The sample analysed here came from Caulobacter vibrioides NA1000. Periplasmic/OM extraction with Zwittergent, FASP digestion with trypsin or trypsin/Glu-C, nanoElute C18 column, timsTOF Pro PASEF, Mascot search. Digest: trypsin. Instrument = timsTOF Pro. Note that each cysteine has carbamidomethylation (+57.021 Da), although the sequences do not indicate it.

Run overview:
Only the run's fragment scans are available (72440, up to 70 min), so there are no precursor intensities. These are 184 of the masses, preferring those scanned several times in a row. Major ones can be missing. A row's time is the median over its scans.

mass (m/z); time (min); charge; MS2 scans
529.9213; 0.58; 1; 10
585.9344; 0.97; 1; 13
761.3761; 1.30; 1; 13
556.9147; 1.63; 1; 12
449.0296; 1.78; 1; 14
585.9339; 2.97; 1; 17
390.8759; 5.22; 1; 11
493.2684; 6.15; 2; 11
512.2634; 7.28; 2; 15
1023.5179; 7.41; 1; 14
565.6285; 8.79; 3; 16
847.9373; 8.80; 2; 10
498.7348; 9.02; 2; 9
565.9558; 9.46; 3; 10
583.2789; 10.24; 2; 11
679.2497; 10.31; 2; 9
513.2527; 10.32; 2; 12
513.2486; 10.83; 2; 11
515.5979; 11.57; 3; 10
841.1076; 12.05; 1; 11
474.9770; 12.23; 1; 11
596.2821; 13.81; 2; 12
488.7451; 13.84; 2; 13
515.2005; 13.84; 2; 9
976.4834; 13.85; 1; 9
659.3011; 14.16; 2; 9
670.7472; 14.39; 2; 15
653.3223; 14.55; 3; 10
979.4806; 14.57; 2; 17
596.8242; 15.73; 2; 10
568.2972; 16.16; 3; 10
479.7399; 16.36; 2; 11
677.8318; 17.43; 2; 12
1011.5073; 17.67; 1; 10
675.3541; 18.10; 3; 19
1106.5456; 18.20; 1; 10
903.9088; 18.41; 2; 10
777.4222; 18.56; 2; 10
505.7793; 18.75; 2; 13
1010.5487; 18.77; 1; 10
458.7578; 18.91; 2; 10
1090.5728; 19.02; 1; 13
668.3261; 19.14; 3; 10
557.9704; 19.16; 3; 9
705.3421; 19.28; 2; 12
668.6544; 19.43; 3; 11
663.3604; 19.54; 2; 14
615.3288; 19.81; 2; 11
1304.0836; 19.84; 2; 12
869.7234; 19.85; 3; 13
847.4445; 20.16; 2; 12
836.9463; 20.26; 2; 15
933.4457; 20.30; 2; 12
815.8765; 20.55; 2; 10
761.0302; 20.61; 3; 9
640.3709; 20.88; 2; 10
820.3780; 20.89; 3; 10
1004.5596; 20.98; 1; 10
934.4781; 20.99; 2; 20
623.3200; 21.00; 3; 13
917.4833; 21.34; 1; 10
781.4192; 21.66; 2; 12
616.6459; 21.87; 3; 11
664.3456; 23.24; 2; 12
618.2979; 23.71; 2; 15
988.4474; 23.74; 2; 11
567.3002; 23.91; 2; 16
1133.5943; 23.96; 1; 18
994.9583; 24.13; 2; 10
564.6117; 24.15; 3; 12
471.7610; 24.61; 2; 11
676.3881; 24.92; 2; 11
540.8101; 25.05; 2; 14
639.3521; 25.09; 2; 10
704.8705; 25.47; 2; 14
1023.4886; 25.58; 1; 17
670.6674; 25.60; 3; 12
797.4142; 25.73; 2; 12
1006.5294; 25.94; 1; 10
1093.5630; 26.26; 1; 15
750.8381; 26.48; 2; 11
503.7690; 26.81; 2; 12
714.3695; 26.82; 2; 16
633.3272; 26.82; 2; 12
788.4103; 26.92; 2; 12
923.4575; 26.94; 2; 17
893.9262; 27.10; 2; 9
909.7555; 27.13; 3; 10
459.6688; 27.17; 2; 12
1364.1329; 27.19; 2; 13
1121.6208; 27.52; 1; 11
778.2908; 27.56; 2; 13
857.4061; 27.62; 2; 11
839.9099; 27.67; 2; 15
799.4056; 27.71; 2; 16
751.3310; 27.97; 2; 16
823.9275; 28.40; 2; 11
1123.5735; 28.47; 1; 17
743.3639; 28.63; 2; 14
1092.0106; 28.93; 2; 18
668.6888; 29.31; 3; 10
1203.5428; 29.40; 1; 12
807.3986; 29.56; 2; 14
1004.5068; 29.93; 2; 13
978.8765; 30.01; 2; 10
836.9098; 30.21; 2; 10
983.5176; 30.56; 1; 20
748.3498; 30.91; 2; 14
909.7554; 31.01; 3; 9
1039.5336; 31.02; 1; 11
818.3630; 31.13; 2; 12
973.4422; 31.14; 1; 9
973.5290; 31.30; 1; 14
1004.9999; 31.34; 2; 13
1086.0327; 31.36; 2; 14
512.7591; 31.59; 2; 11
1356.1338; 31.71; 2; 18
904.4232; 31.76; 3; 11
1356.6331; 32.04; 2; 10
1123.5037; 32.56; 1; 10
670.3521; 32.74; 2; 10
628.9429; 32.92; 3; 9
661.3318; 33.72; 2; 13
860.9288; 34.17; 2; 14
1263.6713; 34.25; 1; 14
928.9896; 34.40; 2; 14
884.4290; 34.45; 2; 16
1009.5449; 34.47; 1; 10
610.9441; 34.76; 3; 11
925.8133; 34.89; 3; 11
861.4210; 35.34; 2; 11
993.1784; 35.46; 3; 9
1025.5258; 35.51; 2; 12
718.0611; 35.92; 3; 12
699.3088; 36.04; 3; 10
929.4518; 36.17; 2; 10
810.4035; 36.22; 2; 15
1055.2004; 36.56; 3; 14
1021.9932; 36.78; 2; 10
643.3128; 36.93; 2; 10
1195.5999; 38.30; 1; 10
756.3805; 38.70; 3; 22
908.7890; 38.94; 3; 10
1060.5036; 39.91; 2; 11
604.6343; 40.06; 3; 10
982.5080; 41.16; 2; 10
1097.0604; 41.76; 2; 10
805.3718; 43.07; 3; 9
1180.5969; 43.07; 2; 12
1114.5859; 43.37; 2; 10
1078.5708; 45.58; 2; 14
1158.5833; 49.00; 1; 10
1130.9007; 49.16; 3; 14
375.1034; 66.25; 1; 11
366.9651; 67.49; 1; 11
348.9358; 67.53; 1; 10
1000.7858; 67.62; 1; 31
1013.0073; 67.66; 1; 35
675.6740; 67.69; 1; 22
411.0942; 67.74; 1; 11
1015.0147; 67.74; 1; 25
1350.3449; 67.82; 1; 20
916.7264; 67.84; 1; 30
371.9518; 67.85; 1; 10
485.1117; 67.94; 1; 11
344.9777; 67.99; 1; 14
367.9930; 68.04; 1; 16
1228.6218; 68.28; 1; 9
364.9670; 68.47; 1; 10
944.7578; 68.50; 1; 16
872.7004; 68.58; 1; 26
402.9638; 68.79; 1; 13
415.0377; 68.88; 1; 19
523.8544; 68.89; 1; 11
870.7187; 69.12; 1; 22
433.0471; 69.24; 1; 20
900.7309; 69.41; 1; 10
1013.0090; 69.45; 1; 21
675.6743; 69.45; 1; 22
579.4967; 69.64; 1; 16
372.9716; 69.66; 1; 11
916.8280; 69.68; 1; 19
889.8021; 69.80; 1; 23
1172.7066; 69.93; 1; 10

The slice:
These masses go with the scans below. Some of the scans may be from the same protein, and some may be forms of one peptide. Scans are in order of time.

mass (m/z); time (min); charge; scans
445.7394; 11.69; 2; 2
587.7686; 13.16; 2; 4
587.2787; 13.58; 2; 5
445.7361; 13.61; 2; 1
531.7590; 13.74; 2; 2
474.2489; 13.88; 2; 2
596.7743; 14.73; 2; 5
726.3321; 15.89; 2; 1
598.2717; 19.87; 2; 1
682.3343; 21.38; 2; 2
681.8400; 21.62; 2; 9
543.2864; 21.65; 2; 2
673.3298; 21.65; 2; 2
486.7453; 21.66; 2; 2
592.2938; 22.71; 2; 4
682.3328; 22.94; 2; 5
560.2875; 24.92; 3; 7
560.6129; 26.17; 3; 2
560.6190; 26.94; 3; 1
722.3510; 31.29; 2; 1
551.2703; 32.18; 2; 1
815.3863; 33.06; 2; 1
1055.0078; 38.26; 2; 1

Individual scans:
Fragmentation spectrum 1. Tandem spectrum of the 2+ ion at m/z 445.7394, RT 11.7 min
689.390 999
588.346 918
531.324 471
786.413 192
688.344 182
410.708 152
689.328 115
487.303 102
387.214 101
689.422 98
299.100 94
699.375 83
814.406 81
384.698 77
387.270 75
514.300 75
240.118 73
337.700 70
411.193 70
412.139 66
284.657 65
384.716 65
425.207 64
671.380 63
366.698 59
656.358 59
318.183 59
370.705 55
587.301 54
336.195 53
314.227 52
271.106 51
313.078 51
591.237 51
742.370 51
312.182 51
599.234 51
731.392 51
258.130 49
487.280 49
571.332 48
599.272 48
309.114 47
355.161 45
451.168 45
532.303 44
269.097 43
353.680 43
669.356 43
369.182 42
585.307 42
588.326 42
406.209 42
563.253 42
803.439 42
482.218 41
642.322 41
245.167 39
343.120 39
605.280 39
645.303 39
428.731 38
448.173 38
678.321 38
Proposed sequence: SNTGSGLVR [0.99]
Annotated peaks:
387.270  y3
531.324  y5
588.346  y6
689.390  y7
803.439  y8
514.300  y5-NH3
671.380  y7-H2O
336.195  y7-H2O++
786.413  y8-NH3
599.272  b7-H2O

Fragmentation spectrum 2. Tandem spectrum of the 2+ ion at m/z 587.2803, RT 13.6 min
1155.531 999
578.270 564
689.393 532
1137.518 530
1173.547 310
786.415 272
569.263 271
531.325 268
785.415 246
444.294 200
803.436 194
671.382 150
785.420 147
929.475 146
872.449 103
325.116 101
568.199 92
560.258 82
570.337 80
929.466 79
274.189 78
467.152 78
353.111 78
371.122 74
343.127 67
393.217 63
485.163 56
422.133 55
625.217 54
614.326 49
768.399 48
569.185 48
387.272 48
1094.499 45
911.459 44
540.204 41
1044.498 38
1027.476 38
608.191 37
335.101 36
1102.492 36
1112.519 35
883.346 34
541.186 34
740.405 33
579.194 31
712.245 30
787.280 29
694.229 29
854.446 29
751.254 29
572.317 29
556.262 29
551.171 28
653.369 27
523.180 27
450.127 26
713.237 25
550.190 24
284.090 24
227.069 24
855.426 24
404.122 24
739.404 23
Relative to scan 1, the neutral mass is about 283.08 Da heavier. Recurring here: that scan's y3, y5, y7 and y8.
Proposed sequence: EDGS[Dehydrated]NTGSGLVR [0.85]; none of these [0.15]
Annotated peaks:
274.189  y2
387.272  y3
444.294  y4
531.325  y5
689.393  y7
803.436  y8
872.449  y9
929.475  y10
1044.498  y11
371.122  b4
485.163  b5
787.280  b9
570.337  y6-H2O
671.382  y7-H2O
785.420  y8-H2O
786.415  y8-NH3
393.217  y8-H2O++
854.446  y9-H2O
855.426  y9-NH3
911.459  y10-H2O
1027.476  y11-NH3
227.069  b2-H2O
284.090  b3-H2O
353.111  b4-H2O
467.152  b5-H2O
568.199  b6-H2O
569.185  b6-NH3
625.217  b7-H2O
712.245  b8-H2O
713.237  b8-NH3
883.346  b10-NH3
343.127  a4
578.270  prec-H2O++
1173.547  prec

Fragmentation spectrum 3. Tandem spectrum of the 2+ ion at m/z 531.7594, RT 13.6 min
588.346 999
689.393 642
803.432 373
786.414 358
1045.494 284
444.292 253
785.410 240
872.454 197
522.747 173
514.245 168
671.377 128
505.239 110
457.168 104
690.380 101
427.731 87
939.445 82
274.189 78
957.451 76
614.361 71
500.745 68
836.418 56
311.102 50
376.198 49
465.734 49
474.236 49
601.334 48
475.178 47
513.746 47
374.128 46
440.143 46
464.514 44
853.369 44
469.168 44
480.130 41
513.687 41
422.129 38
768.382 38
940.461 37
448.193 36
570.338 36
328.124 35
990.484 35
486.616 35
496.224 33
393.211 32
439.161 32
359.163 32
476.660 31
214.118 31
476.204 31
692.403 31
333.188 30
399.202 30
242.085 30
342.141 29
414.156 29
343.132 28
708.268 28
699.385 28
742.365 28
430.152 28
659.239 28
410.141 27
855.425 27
Against scan 1, this peptide measures about 172.04 Da heavier. Shared peaks include that scan's y6, y7 and y8.
Proposed sequence: DGSNTGSGLVR [0.99]
Annotated peaks:
274.189  y2
444.292  y4
588.346  y6
689.393  y7
803.432  y8
374.128  b4
475.178  b5
570.338  y6-H2O
671.377  y7-H2O
786.414  y8-NH3
872.454  y9-H2O
465.734  y10-NH3++
457.168  b5-H2O

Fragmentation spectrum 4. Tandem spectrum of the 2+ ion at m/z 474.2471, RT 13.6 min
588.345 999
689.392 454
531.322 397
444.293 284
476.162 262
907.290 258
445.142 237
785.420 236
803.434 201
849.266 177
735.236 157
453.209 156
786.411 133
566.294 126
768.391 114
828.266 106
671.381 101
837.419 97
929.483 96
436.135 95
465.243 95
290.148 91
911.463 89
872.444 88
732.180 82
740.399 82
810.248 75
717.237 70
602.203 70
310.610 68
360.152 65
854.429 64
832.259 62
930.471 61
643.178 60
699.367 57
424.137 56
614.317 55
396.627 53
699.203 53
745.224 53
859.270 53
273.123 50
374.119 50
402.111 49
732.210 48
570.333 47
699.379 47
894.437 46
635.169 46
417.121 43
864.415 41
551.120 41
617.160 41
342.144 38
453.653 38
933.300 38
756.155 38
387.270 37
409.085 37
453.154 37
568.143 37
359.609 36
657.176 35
Against scan 1, the neutral mass is about 57.02 Da heavier. The peaks in common include scan 1's y3, y5, y6, y7 and y8.
Proposed sequence: GSNTGSGLVR [0.99]
Annotated peaks:
387.270  y3
444.293  y4
531.322  y5
588.345  y6
689.392  y7
803.434  y8
360.152  b4
570.333  y6-H2O
671.381  y7-H2O
785.420  y8-H2O
786.411  y8-NH3
342.144  b4-H2O
465.243  prec-H2O++

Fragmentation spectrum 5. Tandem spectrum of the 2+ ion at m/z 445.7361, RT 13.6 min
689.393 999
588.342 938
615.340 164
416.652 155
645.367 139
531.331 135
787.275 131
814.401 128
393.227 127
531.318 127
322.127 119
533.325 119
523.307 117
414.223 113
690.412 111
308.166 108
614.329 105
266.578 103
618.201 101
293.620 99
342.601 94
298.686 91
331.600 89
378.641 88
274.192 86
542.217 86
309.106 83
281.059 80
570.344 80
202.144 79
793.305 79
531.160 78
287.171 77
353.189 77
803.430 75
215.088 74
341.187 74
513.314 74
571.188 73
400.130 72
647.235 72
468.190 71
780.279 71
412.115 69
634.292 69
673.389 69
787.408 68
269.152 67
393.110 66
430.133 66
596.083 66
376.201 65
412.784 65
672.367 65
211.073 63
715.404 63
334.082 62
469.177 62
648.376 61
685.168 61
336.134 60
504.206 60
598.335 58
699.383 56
The same precursor as scan 1, but 2 min later. Recurring here: scan 1's y5, y6, y7 and y8.
Proposed sequence: SNTGSGLVR [0.99]
Annotated peaks:
274.192  y2
531.331  y5
588.342  y6
689.393  y7
803.430  y8
504.206  b6
513.314  y5-H2O
570.344  y6-H2O
672.367  y7-NH3

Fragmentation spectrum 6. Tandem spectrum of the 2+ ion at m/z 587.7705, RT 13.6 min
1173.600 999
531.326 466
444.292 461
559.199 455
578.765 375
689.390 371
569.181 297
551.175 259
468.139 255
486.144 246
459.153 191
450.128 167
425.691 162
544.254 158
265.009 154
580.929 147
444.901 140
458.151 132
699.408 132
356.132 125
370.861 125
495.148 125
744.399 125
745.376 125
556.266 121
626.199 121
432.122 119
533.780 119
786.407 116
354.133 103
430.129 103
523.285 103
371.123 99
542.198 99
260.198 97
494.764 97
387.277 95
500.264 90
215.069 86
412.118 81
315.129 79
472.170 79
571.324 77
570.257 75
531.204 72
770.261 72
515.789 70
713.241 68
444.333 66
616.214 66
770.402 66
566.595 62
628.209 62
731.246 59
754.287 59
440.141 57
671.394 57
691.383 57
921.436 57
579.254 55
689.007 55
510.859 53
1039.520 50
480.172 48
Proposed sequence: EDGSN[Ammonia-loss]TGSGLVR [0.40]; none of these [0.60]
Annotated peaks:
387.277  y3
444.292  y4
531.326  y5
689.390  y7
786.407  y8
486.144  b5
731.246  b8
571.324  y6-NH3
671.394  y7-H2O
371.123  b4-H2O
468.139  b5-H2O
569.181  b6-H2O
626.199  b7-H2O
713.241  b8-H2O
770.261  b9-H2O
458.151  a5
578.765  prec-H2O++
579.254  prec-NH3++

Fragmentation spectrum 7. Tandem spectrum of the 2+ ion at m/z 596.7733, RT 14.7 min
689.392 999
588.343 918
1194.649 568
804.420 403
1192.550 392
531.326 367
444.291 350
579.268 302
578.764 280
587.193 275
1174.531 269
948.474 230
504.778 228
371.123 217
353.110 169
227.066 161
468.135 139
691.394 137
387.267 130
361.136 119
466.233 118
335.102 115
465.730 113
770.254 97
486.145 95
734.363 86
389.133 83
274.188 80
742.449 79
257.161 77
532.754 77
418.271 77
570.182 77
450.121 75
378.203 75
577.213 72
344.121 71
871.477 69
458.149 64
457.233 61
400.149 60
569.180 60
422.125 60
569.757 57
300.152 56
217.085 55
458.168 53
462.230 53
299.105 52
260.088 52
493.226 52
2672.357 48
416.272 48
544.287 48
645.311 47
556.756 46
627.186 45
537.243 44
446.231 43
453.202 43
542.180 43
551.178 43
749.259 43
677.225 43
Compared with scan 2, this peptide measures about 18.99 Da heavier. Shared peaks include scan 2's y2, y3, y4, y5 and y7. Shifted by that mass: that scan's y10 to 948.474.
Proposed sequence: EDGSN[Deamidated]TGSGLVR [0.99]
Annotated peaks:
274.188  y2
387.267  y3
444.291  y4
531.326  y5
588.343  y6
689.392  y7
804.420  y8
446.231  y9++
948.474  y10
389.133  b4
749.259  b8
257.161  y2-NH3
465.730  y10-H2O++
466.233  y10-NH3++
227.066  b2-H2O
371.123  b4-H2O
486.145  b5-H2O
587.193  b6-H2O
217.085  a2
361.136  a4
1192.550  prec
260.088  DGS internal

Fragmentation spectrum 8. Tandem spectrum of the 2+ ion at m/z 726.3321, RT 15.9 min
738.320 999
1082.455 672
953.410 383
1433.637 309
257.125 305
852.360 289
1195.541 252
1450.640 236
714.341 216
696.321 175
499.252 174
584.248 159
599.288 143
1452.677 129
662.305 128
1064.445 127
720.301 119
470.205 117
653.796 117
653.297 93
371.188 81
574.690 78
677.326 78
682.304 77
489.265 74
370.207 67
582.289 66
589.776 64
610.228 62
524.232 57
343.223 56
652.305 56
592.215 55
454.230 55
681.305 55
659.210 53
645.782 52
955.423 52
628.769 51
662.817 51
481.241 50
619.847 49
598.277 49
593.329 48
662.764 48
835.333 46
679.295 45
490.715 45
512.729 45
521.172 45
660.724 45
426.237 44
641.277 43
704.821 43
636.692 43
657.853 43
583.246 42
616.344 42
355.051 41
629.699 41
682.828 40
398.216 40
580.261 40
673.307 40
Proposed sequence: GAQIETNPGNCYK [0.99]
Annotated peaks:
470.205  y3
584.248  y4
641.277  y5
738.320  y6
852.360  y7
953.410  y8
1082.455  y9
1195.541  y10
598.277  y10++
662.305  y11++
257.125  b3
370.207  b4
499.252  b5
714.341  b7
835.333  y7-NH3
1064.445  y9-H2O
653.297  y11-H2O++
653.796  y11-NH3++
481.241  b5-H2O
582.289  b6-H2O
696.321  b7-H2O
592.215  PGNCY internal

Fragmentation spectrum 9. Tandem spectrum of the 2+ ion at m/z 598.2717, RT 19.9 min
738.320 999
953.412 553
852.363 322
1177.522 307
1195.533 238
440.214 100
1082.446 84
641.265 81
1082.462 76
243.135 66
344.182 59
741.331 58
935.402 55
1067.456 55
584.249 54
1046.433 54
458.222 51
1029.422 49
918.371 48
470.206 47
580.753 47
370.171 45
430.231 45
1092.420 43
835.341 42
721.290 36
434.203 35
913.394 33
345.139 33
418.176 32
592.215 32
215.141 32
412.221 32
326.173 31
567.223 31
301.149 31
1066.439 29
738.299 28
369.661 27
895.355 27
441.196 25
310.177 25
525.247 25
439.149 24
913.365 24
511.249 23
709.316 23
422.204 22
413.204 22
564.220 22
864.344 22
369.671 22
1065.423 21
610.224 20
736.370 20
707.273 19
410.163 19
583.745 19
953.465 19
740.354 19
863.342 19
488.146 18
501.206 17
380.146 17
Compared with scan 8, this peptide measures about 256.12 Da lighter. The peaks in common include scan 8's y3, y4, y5, y6, y7, y8 and y9. Shifted by that mass: that scan's b5 to 243.135 (b2 here), b7 to 458.222 (b4 here).
Proposed sequence: IETNPGNCYK [0.99]
Annotated peaks:
310.177  y2
470.206  y3
584.249  y4
641.265  y5
738.320  y6
369.661  y6++
852.363  y7
953.412  y8
1082.462  y9
243.135  b2
344.182  b3
458.222  b4
567.223  y4-NH3
721.290  y6-NH3
835.341  y7-NH3
418.176  y7-NH3++
935.402  y8-H2O
1065.423  y9-NH3
326.173  b3-H2O
440.214  b4-H2O
441.196  b4-NH3
709.316  b7-NH3
215.141  a2
430.231  a4
1195.533  prec
345.139  ETN internal
370.171  TNPG internal
592.215  PGNCY internal

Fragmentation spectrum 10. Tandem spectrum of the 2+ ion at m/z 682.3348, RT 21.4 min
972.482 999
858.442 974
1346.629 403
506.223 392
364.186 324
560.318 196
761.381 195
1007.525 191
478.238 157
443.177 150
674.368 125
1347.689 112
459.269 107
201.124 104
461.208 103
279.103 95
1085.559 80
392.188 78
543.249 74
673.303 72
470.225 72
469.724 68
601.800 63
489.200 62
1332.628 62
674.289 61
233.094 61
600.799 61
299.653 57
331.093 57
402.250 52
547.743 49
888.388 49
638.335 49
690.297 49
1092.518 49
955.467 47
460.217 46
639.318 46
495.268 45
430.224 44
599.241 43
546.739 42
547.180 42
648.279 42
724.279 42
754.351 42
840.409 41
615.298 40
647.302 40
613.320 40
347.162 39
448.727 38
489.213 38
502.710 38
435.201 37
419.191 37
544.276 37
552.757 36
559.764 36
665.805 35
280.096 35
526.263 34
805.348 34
Proposed sequence: YN[Deamidated]INPSNTGNLR [0.98]
Annotated peaks:
402.250  y3
459.269  y4
560.318  y5
674.368  y6
761.381  y7
858.442  y8
972.482  y9
1085.559  y10
600.799  y11++
279.103  b2
392.188  b3
506.223  b4
690.297  b6
955.467  y9-NH3
478.238  y9-NH3++
489.200  b4-NH3
888.388  b8-NH3
364.186  a3

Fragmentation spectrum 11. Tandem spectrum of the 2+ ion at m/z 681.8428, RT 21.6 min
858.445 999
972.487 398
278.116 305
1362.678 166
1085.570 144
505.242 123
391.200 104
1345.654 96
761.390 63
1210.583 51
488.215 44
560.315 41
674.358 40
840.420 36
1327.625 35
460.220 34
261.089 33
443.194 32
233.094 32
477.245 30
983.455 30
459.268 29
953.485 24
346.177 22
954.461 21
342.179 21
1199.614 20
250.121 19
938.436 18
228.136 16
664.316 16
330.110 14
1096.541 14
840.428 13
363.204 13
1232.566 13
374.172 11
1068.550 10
Compared with scan 10, this peptide measures about 0.98 Da lighter. Shared peaks include that scan's y4, y5, y6, y7, y8, y9 and y10. Moved by the same mass: that scan's b2 to 278.116, b3 to 391.200, b4 to 505.242.
Proposed sequence: YNINPSNTGNLR [0.99]
Annotated peaks:
459.268  y4
560.315  y5
674.358  y6
761.390  y7
858.445  y8
972.487  y9
1085.570  y10
1199.614  y11
278.116  b2
391.200  b3
505.242  b4
840.428  y8-H2O
1068.550  y10-NH3
261.089  b2-NH3
374.172  b3-NH3
488.215  b4-NH3
250.121  a2
363.204  a3
477.245  a4
1362.678  prec
228.136  NI internal
342.179  NIN internal

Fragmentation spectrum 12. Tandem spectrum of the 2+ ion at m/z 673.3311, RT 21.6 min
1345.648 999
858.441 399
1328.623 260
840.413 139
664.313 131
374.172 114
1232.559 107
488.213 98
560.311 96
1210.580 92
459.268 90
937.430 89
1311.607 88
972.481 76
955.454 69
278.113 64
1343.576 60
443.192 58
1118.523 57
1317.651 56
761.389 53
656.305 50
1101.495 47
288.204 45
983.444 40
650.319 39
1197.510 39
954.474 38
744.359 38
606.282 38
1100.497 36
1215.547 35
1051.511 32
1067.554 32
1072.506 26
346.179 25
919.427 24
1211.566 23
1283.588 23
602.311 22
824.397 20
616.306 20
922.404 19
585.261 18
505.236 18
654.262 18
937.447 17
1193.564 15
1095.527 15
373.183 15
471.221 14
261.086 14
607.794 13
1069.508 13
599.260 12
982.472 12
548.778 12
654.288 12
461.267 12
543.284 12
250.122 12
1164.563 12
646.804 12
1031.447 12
Proposed sequence: YN[Ammonia-loss]INPSNTGNLR [0.35]; YNIN[Ammonia-loss]PSNTGNLR [0.20]; none of these [0.45]
Annotated peaks under the best match:
288.204  y2
459.268  y4
560.311  y5
761.389  y7
858.441  y8
972.481  y9
543.284  y10++
261.086  b2
374.172  b3
488.213  b4
585.261  b5
744.359  y7-NH3
954.474  y9-H2O
955.454  y9-NH3
1067.554  y10-H2O
1164.563  y11-H2O
654.288  b6-H2O
346.179  a3
664.313  prec-H2O++
1345.648  prec

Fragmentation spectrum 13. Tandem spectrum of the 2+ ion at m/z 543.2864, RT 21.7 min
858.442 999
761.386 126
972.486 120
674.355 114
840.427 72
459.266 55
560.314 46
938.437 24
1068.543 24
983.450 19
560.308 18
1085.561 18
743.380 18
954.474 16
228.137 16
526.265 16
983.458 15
Relative to scan 11, this peptide measures about 277.11 Da lighter. Shared peaks include that scan's y4, y5, y6, y7, y8 and y9.
Proposed sequence: INPSNTGNLR [0.99]
Annotated peaks:
459.266  y4
560.314  y5
674.355  y6
761.386  y7
858.442  y8
972.486  y9
228.137  b2
526.265  b5
743.380  y7-H2O
840.427  y8-H2O
954.474  y9-H2O
1085.561  prec

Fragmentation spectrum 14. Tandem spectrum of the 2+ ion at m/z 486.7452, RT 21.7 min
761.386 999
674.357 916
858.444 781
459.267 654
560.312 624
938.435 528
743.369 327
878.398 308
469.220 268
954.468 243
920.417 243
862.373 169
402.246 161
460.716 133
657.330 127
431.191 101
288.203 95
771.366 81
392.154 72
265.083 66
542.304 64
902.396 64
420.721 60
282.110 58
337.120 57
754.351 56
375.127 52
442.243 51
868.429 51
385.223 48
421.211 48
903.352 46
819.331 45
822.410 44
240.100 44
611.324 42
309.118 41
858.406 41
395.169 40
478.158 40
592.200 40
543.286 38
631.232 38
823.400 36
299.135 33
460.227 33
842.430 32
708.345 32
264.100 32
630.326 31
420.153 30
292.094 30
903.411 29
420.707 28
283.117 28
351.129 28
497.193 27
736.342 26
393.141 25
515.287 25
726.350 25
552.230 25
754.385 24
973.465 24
Relative to scan 13, this peptide measures about 113.08 Da lighter. Shared peaks include that scan's y4, y5, y6, y7 and y8.
Proposed sequence: NPSNTGNLR [0.85]; NPSNTGNIR [0.15]
Annotated peaks under the best match:
288.203  y2
402.246  y3
459.267  y4
560.312  y5
674.357  y6
761.386  y7
858.444  y8
299.135  b3
385.223  y3-NH3
442.243  y4-NH3
542.304  y5-H2O
543.286  y5-NH3
657.330  y6-NH3
743.369  y7-H2O
420.721  y8-H2O++
421.211  y8-NH3++
282.110  b3-NH3
395.169  b4-H2O
497.193  b5-NH3

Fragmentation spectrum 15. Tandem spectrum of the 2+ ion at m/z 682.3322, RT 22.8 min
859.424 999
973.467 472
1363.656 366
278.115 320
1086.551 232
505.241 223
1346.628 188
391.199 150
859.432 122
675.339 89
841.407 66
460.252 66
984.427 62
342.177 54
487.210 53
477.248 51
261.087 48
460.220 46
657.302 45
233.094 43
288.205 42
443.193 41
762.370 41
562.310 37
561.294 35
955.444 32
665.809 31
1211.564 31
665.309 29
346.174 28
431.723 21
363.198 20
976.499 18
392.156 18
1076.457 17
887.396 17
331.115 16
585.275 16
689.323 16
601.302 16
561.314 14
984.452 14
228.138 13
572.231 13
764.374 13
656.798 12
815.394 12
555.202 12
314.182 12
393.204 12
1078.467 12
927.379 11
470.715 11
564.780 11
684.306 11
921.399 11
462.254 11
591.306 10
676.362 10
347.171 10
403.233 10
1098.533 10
Compared with scan 11, this peptide measures about 0.98 Da heavier. The peaks in common include scan 11's b2, b3 and b4. Moved by the same mass: that scan's y4 to 460.252, y5 to 561.294, y6 to 675.339, y7 to 762.370, y8 to 859.424.
Proposed sequence: YNINPSNTGN[Deamidated]LR [0.99]
Annotated peaks:
288.205  y2
403.233  y3
460.252  y4
561.294  y5
675.339  y6
762.370  y7
859.424  y8
973.467  y9
1086.551  y10
278.115  b2
391.199  b3
505.241  b4
689.323  b6
1076.457  b10
841.407  y8-H2O
955.444  y9-H2O
261.087  b2-NH3
585.275  b5-NH3
887.396  b8-NH3
363.198  a3
1363.656  prec
342.177  NIN internal
572.231  PSNTGN[Deamidated] internal

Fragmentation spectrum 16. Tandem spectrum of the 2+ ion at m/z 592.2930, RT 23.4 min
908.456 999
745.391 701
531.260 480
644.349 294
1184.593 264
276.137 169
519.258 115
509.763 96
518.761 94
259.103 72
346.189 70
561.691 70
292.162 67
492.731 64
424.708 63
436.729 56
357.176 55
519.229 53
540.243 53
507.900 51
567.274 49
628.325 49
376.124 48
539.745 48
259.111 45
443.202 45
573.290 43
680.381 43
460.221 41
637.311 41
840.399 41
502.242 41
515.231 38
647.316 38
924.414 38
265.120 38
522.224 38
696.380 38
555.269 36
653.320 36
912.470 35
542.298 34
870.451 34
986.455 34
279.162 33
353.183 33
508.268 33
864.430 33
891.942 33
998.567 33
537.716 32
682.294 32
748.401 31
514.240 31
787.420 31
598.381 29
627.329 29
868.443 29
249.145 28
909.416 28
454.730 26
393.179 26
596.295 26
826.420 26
Proposed sequence: FQYTLANGGGR [0.99]
Annotated peaks:
346.189  y4
460.221  y5
531.260  y6
644.349  y7
745.391  y8
908.456  y9
454.730  y9++
518.761  y10++
276.137  b2
540.243  b4
653.320  b5
443.202  y5-NH3
514.240  y6-NH3
627.329  y7-NH3
509.763  y10-H2O++
259.111  b2-NH3
265.120  YT internal

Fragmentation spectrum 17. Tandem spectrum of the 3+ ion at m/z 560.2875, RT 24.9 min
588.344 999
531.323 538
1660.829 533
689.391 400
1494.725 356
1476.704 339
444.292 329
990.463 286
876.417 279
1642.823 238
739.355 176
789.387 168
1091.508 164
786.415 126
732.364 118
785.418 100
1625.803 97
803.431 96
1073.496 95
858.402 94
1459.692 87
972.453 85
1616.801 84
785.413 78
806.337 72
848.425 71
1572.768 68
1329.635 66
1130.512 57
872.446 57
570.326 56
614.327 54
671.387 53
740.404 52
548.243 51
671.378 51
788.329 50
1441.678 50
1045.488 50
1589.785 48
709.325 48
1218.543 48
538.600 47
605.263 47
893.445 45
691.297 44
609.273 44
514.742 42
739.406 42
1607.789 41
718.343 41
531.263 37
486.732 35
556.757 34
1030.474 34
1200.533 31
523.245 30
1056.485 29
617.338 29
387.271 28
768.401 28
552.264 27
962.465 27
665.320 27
Compared with scan 3, this peptide measures about 616.34 Da heavier. Recurring here: that scan's y4, y6, y7 and y8. Shifted by that mass: that scan's b4 to 990.463 (b9 here), b5 to 1091.508 (b10 here).
Proposed sequence: ALFREDGSNTGSGLVR [0.99]
Annotated peaks:
387.271  y3
444.292  y4
531.323  y5
588.344  y6
689.391  y7
803.431  y8
1494.725  y14
617.338  b5
732.364  b6
789.387  b7
876.417  b8
990.463  b9
1091.508  b10
671.387  y7-H2O
785.418  y8-H2O
786.415  y8-NH3
1045.488  y11-NH3
523.245  y11-NH3++
1329.635  y13-H2O
665.320  y13-H2O++
1476.704  y14-H2O
739.355  y14-NH3++
1589.785  y15-H2O
858.402  b8-H2O
972.453  b9-H2O
486.732  b9-H2O++
1073.496  b10-H2O
1130.512  b11-H2O
1218.543  b12-NH3
609.273  b12-H2O++
848.425  a8
962.465  a9
548.243  FRED internal

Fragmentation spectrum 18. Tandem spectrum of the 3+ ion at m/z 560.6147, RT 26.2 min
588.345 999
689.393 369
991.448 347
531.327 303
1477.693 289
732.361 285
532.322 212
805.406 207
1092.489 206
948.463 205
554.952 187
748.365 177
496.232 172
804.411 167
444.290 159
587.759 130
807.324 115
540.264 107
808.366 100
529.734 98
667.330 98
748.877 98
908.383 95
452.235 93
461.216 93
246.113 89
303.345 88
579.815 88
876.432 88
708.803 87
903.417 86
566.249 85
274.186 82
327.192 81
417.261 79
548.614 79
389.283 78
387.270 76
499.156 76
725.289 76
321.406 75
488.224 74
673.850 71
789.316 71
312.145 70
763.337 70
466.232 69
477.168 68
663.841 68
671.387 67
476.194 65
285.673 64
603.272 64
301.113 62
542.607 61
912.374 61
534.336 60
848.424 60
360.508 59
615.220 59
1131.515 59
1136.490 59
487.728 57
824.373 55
Relative to scan 17, this peptide measures about 0.98 Da heavier. The peaks in common include that scan's b6, b8, y3, y4, y5, y6 and y7. Moved by the same mass: scan 17's b9 to 991.448, b10 to 1092.489, y8 to 804.411.
Proposed sequence: ALFREDGSN[Deamidated]TGSGLVR [0.99]
Annotated peaks:
274.186  y2
387.270  y3
444.290  y4
531.327  y5
588.345  y6
689.393  y7
804.411  y8
948.463  y10
748.365  y14++
732.361  b6
876.432  b8
991.448  b9
496.232  b9++
1092.489  b10
285.673  y6-H2O++
671.387  y7-H2O
466.232  y10-NH3++
587.759  y12-H2O++
1477.693  y14-H2O
1131.515  b11-H2O
566.249  b11-H2O++
848.424  a8
554.952  prec-NH3+++
417.261  LFR internal

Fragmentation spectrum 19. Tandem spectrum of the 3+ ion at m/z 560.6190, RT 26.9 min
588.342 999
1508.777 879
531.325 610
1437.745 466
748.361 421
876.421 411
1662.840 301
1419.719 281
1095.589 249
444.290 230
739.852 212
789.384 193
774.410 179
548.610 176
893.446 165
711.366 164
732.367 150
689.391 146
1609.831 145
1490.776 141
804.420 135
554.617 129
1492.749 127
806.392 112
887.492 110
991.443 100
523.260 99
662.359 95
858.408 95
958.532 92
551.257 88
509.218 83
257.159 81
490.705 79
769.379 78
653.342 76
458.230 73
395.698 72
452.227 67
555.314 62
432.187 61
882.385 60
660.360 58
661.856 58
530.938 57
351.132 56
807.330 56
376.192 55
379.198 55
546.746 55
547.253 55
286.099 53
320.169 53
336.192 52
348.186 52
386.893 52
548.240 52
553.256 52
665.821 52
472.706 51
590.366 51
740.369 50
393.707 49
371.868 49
Same precursor as scan 18. Recurring here: that scan's b8, b9, y4, y5, y6, y7, y8 and y14++.
Proposed sequence: ALFREDGSN[Deamidated]TGSGLVR [0.99]
Annotated peaks:
444.290  y4
531.325  y5
588.342  y6
689.391  y7
804.420  y8
748.361  y14++
732.367  b6
789.384  b7
876.421  b8
991.443  b9
546.746  b10++
257.159  y2-NH3
336.192  y7-H2O++
393.707  y8-H2O++
665.821  y13-H2O++
739.852  y14-NH3++
858.408  b8-H2O
554.617  prec-H2O+++
548.240  FRED internal
547.253  b10++ 13C

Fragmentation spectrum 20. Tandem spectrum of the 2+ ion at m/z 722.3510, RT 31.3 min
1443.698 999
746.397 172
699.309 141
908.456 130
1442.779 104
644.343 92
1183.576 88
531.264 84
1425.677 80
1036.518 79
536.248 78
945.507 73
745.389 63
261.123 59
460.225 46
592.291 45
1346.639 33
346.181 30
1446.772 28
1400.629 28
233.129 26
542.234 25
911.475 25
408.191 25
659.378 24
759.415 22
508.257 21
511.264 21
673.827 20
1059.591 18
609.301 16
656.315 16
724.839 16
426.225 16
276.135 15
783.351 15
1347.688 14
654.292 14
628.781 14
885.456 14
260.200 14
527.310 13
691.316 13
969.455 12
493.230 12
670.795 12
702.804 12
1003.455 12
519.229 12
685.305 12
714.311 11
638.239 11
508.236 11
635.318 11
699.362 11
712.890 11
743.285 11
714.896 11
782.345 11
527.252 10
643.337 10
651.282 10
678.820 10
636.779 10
Relative to scan 16, this peptide measures about 260.12 Da heavier. The peaks in common include that scan's y4, y5, y6, y7, y8 and y9. Moved by the same mass: scan 16's b2 to 536.248 (b4 here).
Proposed sequence: PYFQYTLANGGGR [0.99]
Annotated peaks:
346.181  y4
460.225  y5
531.264  y6
644.343  y7
745.389  y8
908.456  y9
1036.518  y10
1183.576  y11
592.291  y11++
1346.639  y12
673.827  y12++
261.123  b2
408.191  b3
536.248  b4
699.309  b5
519.229  b4-NH3
782.345  b6-H2O
233.129  a2
508.257  a4
1443.698  prec

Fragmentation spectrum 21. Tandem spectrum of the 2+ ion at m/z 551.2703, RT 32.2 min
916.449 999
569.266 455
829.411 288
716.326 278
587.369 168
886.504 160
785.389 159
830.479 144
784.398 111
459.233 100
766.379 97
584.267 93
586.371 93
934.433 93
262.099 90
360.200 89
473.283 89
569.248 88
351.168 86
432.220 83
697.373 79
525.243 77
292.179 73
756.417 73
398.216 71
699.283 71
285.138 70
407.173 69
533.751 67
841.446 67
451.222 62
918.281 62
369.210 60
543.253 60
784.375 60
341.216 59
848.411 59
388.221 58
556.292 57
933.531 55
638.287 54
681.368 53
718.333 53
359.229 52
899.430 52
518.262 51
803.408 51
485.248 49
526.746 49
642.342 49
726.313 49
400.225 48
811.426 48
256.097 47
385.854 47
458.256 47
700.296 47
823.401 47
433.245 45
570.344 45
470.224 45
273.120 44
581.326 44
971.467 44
Proposed sequence: GQSLFHIGEN [0.99]
Annotated peaks:
262.099  y2
569.266  y5
285.138  y5++
716.326  y6
829.411  y7
916.449  y8
273.120  b3
485.248  b9++
899.430  y8-NH3
256.097  b3-NH3
766.379  b7-NH3
823.401  b8-NH3
398.216  LFH internal

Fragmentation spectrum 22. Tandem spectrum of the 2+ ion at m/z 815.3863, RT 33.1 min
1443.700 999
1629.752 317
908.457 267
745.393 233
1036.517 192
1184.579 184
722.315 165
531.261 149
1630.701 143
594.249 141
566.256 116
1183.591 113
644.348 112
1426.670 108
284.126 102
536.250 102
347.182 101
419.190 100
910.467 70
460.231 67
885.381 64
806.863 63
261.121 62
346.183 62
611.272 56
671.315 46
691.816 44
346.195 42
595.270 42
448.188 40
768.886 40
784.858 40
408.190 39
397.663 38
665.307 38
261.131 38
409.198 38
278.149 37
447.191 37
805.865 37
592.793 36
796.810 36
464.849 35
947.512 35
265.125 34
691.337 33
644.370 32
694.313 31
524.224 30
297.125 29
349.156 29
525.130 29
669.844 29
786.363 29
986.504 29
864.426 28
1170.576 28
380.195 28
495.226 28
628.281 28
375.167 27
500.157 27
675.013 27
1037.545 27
Relative to scan 20, the neutral mass is about 186.07 Da heavier. The peaks in common include that scan's y4, y5, y6, y7, y8, y9, y10 and y11. Shifted by that mass: scan 20's b2 to 447.191 (b4 here), b3 to 594.249 (b5 here), b4 to 722.315 (b6 here), b5 to 885.381 (b7 here).
Proposed sequence: ADPYFQYTLANGGGR [0.99]
Annotated peaks:
346.183  y4
460.231  y5
531.261  y6
644.348  y7
745.393  y8
908.457  y9
1036.517  y10
1183.591  y11
1443.700  y13
284.126  b3
447.191  b4
594.249  b5
722.315  b6
885.381  b7
665.307  y12-NH3++
1426.670  y13-NH3
419.190  a4
806.863  prec-NH3++
408.190  PYF internal
536.250  PYFQ internal

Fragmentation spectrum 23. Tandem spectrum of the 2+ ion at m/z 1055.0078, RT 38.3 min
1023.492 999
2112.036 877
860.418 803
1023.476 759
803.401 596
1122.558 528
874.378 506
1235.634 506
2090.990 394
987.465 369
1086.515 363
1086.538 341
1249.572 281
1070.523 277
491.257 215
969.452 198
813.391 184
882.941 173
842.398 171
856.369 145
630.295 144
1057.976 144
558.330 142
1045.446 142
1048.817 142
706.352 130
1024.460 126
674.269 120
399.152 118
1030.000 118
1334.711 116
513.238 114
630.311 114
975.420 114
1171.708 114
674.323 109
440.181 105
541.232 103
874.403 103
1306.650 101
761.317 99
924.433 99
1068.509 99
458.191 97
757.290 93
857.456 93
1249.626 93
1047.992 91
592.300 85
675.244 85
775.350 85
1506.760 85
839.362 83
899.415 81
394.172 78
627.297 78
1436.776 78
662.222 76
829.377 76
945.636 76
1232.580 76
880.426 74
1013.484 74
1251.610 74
Proposed sequence: GDGDTLDTVLVYGPNTTNTR [0.98]
Annotated peaks:
491.257  y4
592.300  y5
706.352  y6
803.401  y7
860.418  y8
1023.492  y9
1122.558  y10
1235.634  y11
1334.711  y12
674.269  b7
874.378  b9
987.465  b10
1086.538  b11
1249.572  b12
842.398  y8-H2O
541.232  b6-H2O
757.290  b8-H2O
856.369  b9-H2O
969.452  b10-H2O
1068.509  b11-H2O

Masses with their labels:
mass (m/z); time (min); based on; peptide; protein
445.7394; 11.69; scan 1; SNTGSGLVR; TonB-dependent receptor (A0A0H3C4Q2)
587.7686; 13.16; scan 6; EDGSN[Ammonia-loss]TGSGLVR (only a guess); TonB-dependent receptor (A0A0H3C4Q2), if the peptide is right
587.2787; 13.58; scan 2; EDGS[Dehydrated]NTGSGLVR; TonB-dependent receptor (A0A0H3C4Q2)
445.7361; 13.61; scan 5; SNTGSGLVR; TonB-dependent receptor (A0A0H3C4Q2)
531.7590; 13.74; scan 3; DGSNTGSGLVR; TonB-dependent receptor (A0A0H3C4Q2)
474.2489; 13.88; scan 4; GSNTGSGLVR; TonB-dependent receptor (A0A0H3C4Q2)
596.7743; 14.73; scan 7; EDGSN[Deamidated]TGSGLVR; TonB-dependent receptor (A0A0H3C4Q2)
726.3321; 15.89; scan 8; GAQIETNPGNCYK; TonB-dependent receptor (A0A0H3C4Q2)
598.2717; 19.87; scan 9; IETNPGNCYK; TonB-dependent receptor (A0A0H3C4Q2)
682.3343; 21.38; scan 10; YN[Deamidated]INPSNTGNLR; TonB-dependent receptor (A0A0H3C4Q2)
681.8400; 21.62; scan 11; YNINPSNTGNLR; TonB-dependent receptor (A0A0H3C4Q2)
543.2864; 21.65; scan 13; INPSNTGNLR; TonB-dependent receptor (A0A0H3C4Q2)
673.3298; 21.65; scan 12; YN[Ammonia-loss]INPSNTGNLR (only a guess); TonB-dependent receptor (A0A0H3C4Q2), if the peptide is right
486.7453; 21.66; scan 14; NPSNTGNLR; TonB-dependent receptor (A0A0H3C4Q2)
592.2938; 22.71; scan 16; FQYTLANGGGR; TonB-dependent receptor (A0A0H3C4Q2)
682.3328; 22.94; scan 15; YNINPSNTGN[Deamidated]LR; TonB-dependent receptor (A0A0H3C4Q2)
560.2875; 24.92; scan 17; ALFREDGSNTGSGLVR; TonB-dependent receptor (A0A0H3C4Q2)
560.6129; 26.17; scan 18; ALFREDGSN[Deamidated]TGSGLVR; TonB-dependent receptor (A0A0H3C4Q2)
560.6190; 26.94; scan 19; ALFREDGSN[Deamidated]TGSGLVR; TonB-dependent receptor (A0A0H3C4Q2)
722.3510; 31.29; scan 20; PYFQYTLANGGGR; TonB-dependent receptor (A0A0H3C4Q2)
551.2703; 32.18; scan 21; GQSLFHIGEN; TonB-dependent receptor (A0A0H3C4Q2)
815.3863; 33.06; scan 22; ADPYFQYTLANGGGR; TonB-dependent receptor (A0A0H3C4Q2)
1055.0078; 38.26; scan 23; GDGDTLDTVLVYGPNTTNTR; TonB-dependent receptor (A0A0H3C4Q2)

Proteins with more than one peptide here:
- Scans 1, 2, 3, 4, 5, 7, 8, 9, 10, 11, 13, 14, 15, 16, 17, 18, 19, 20, 21, 22 and 23: 15 peptides of TonB-dependent receptor (CCNA_00210, A0A0H3C4Q2). These scans cover residues 287-321, 326-356 and 368-387 of its 803 residues. Scans 6 and 12 may belong here too.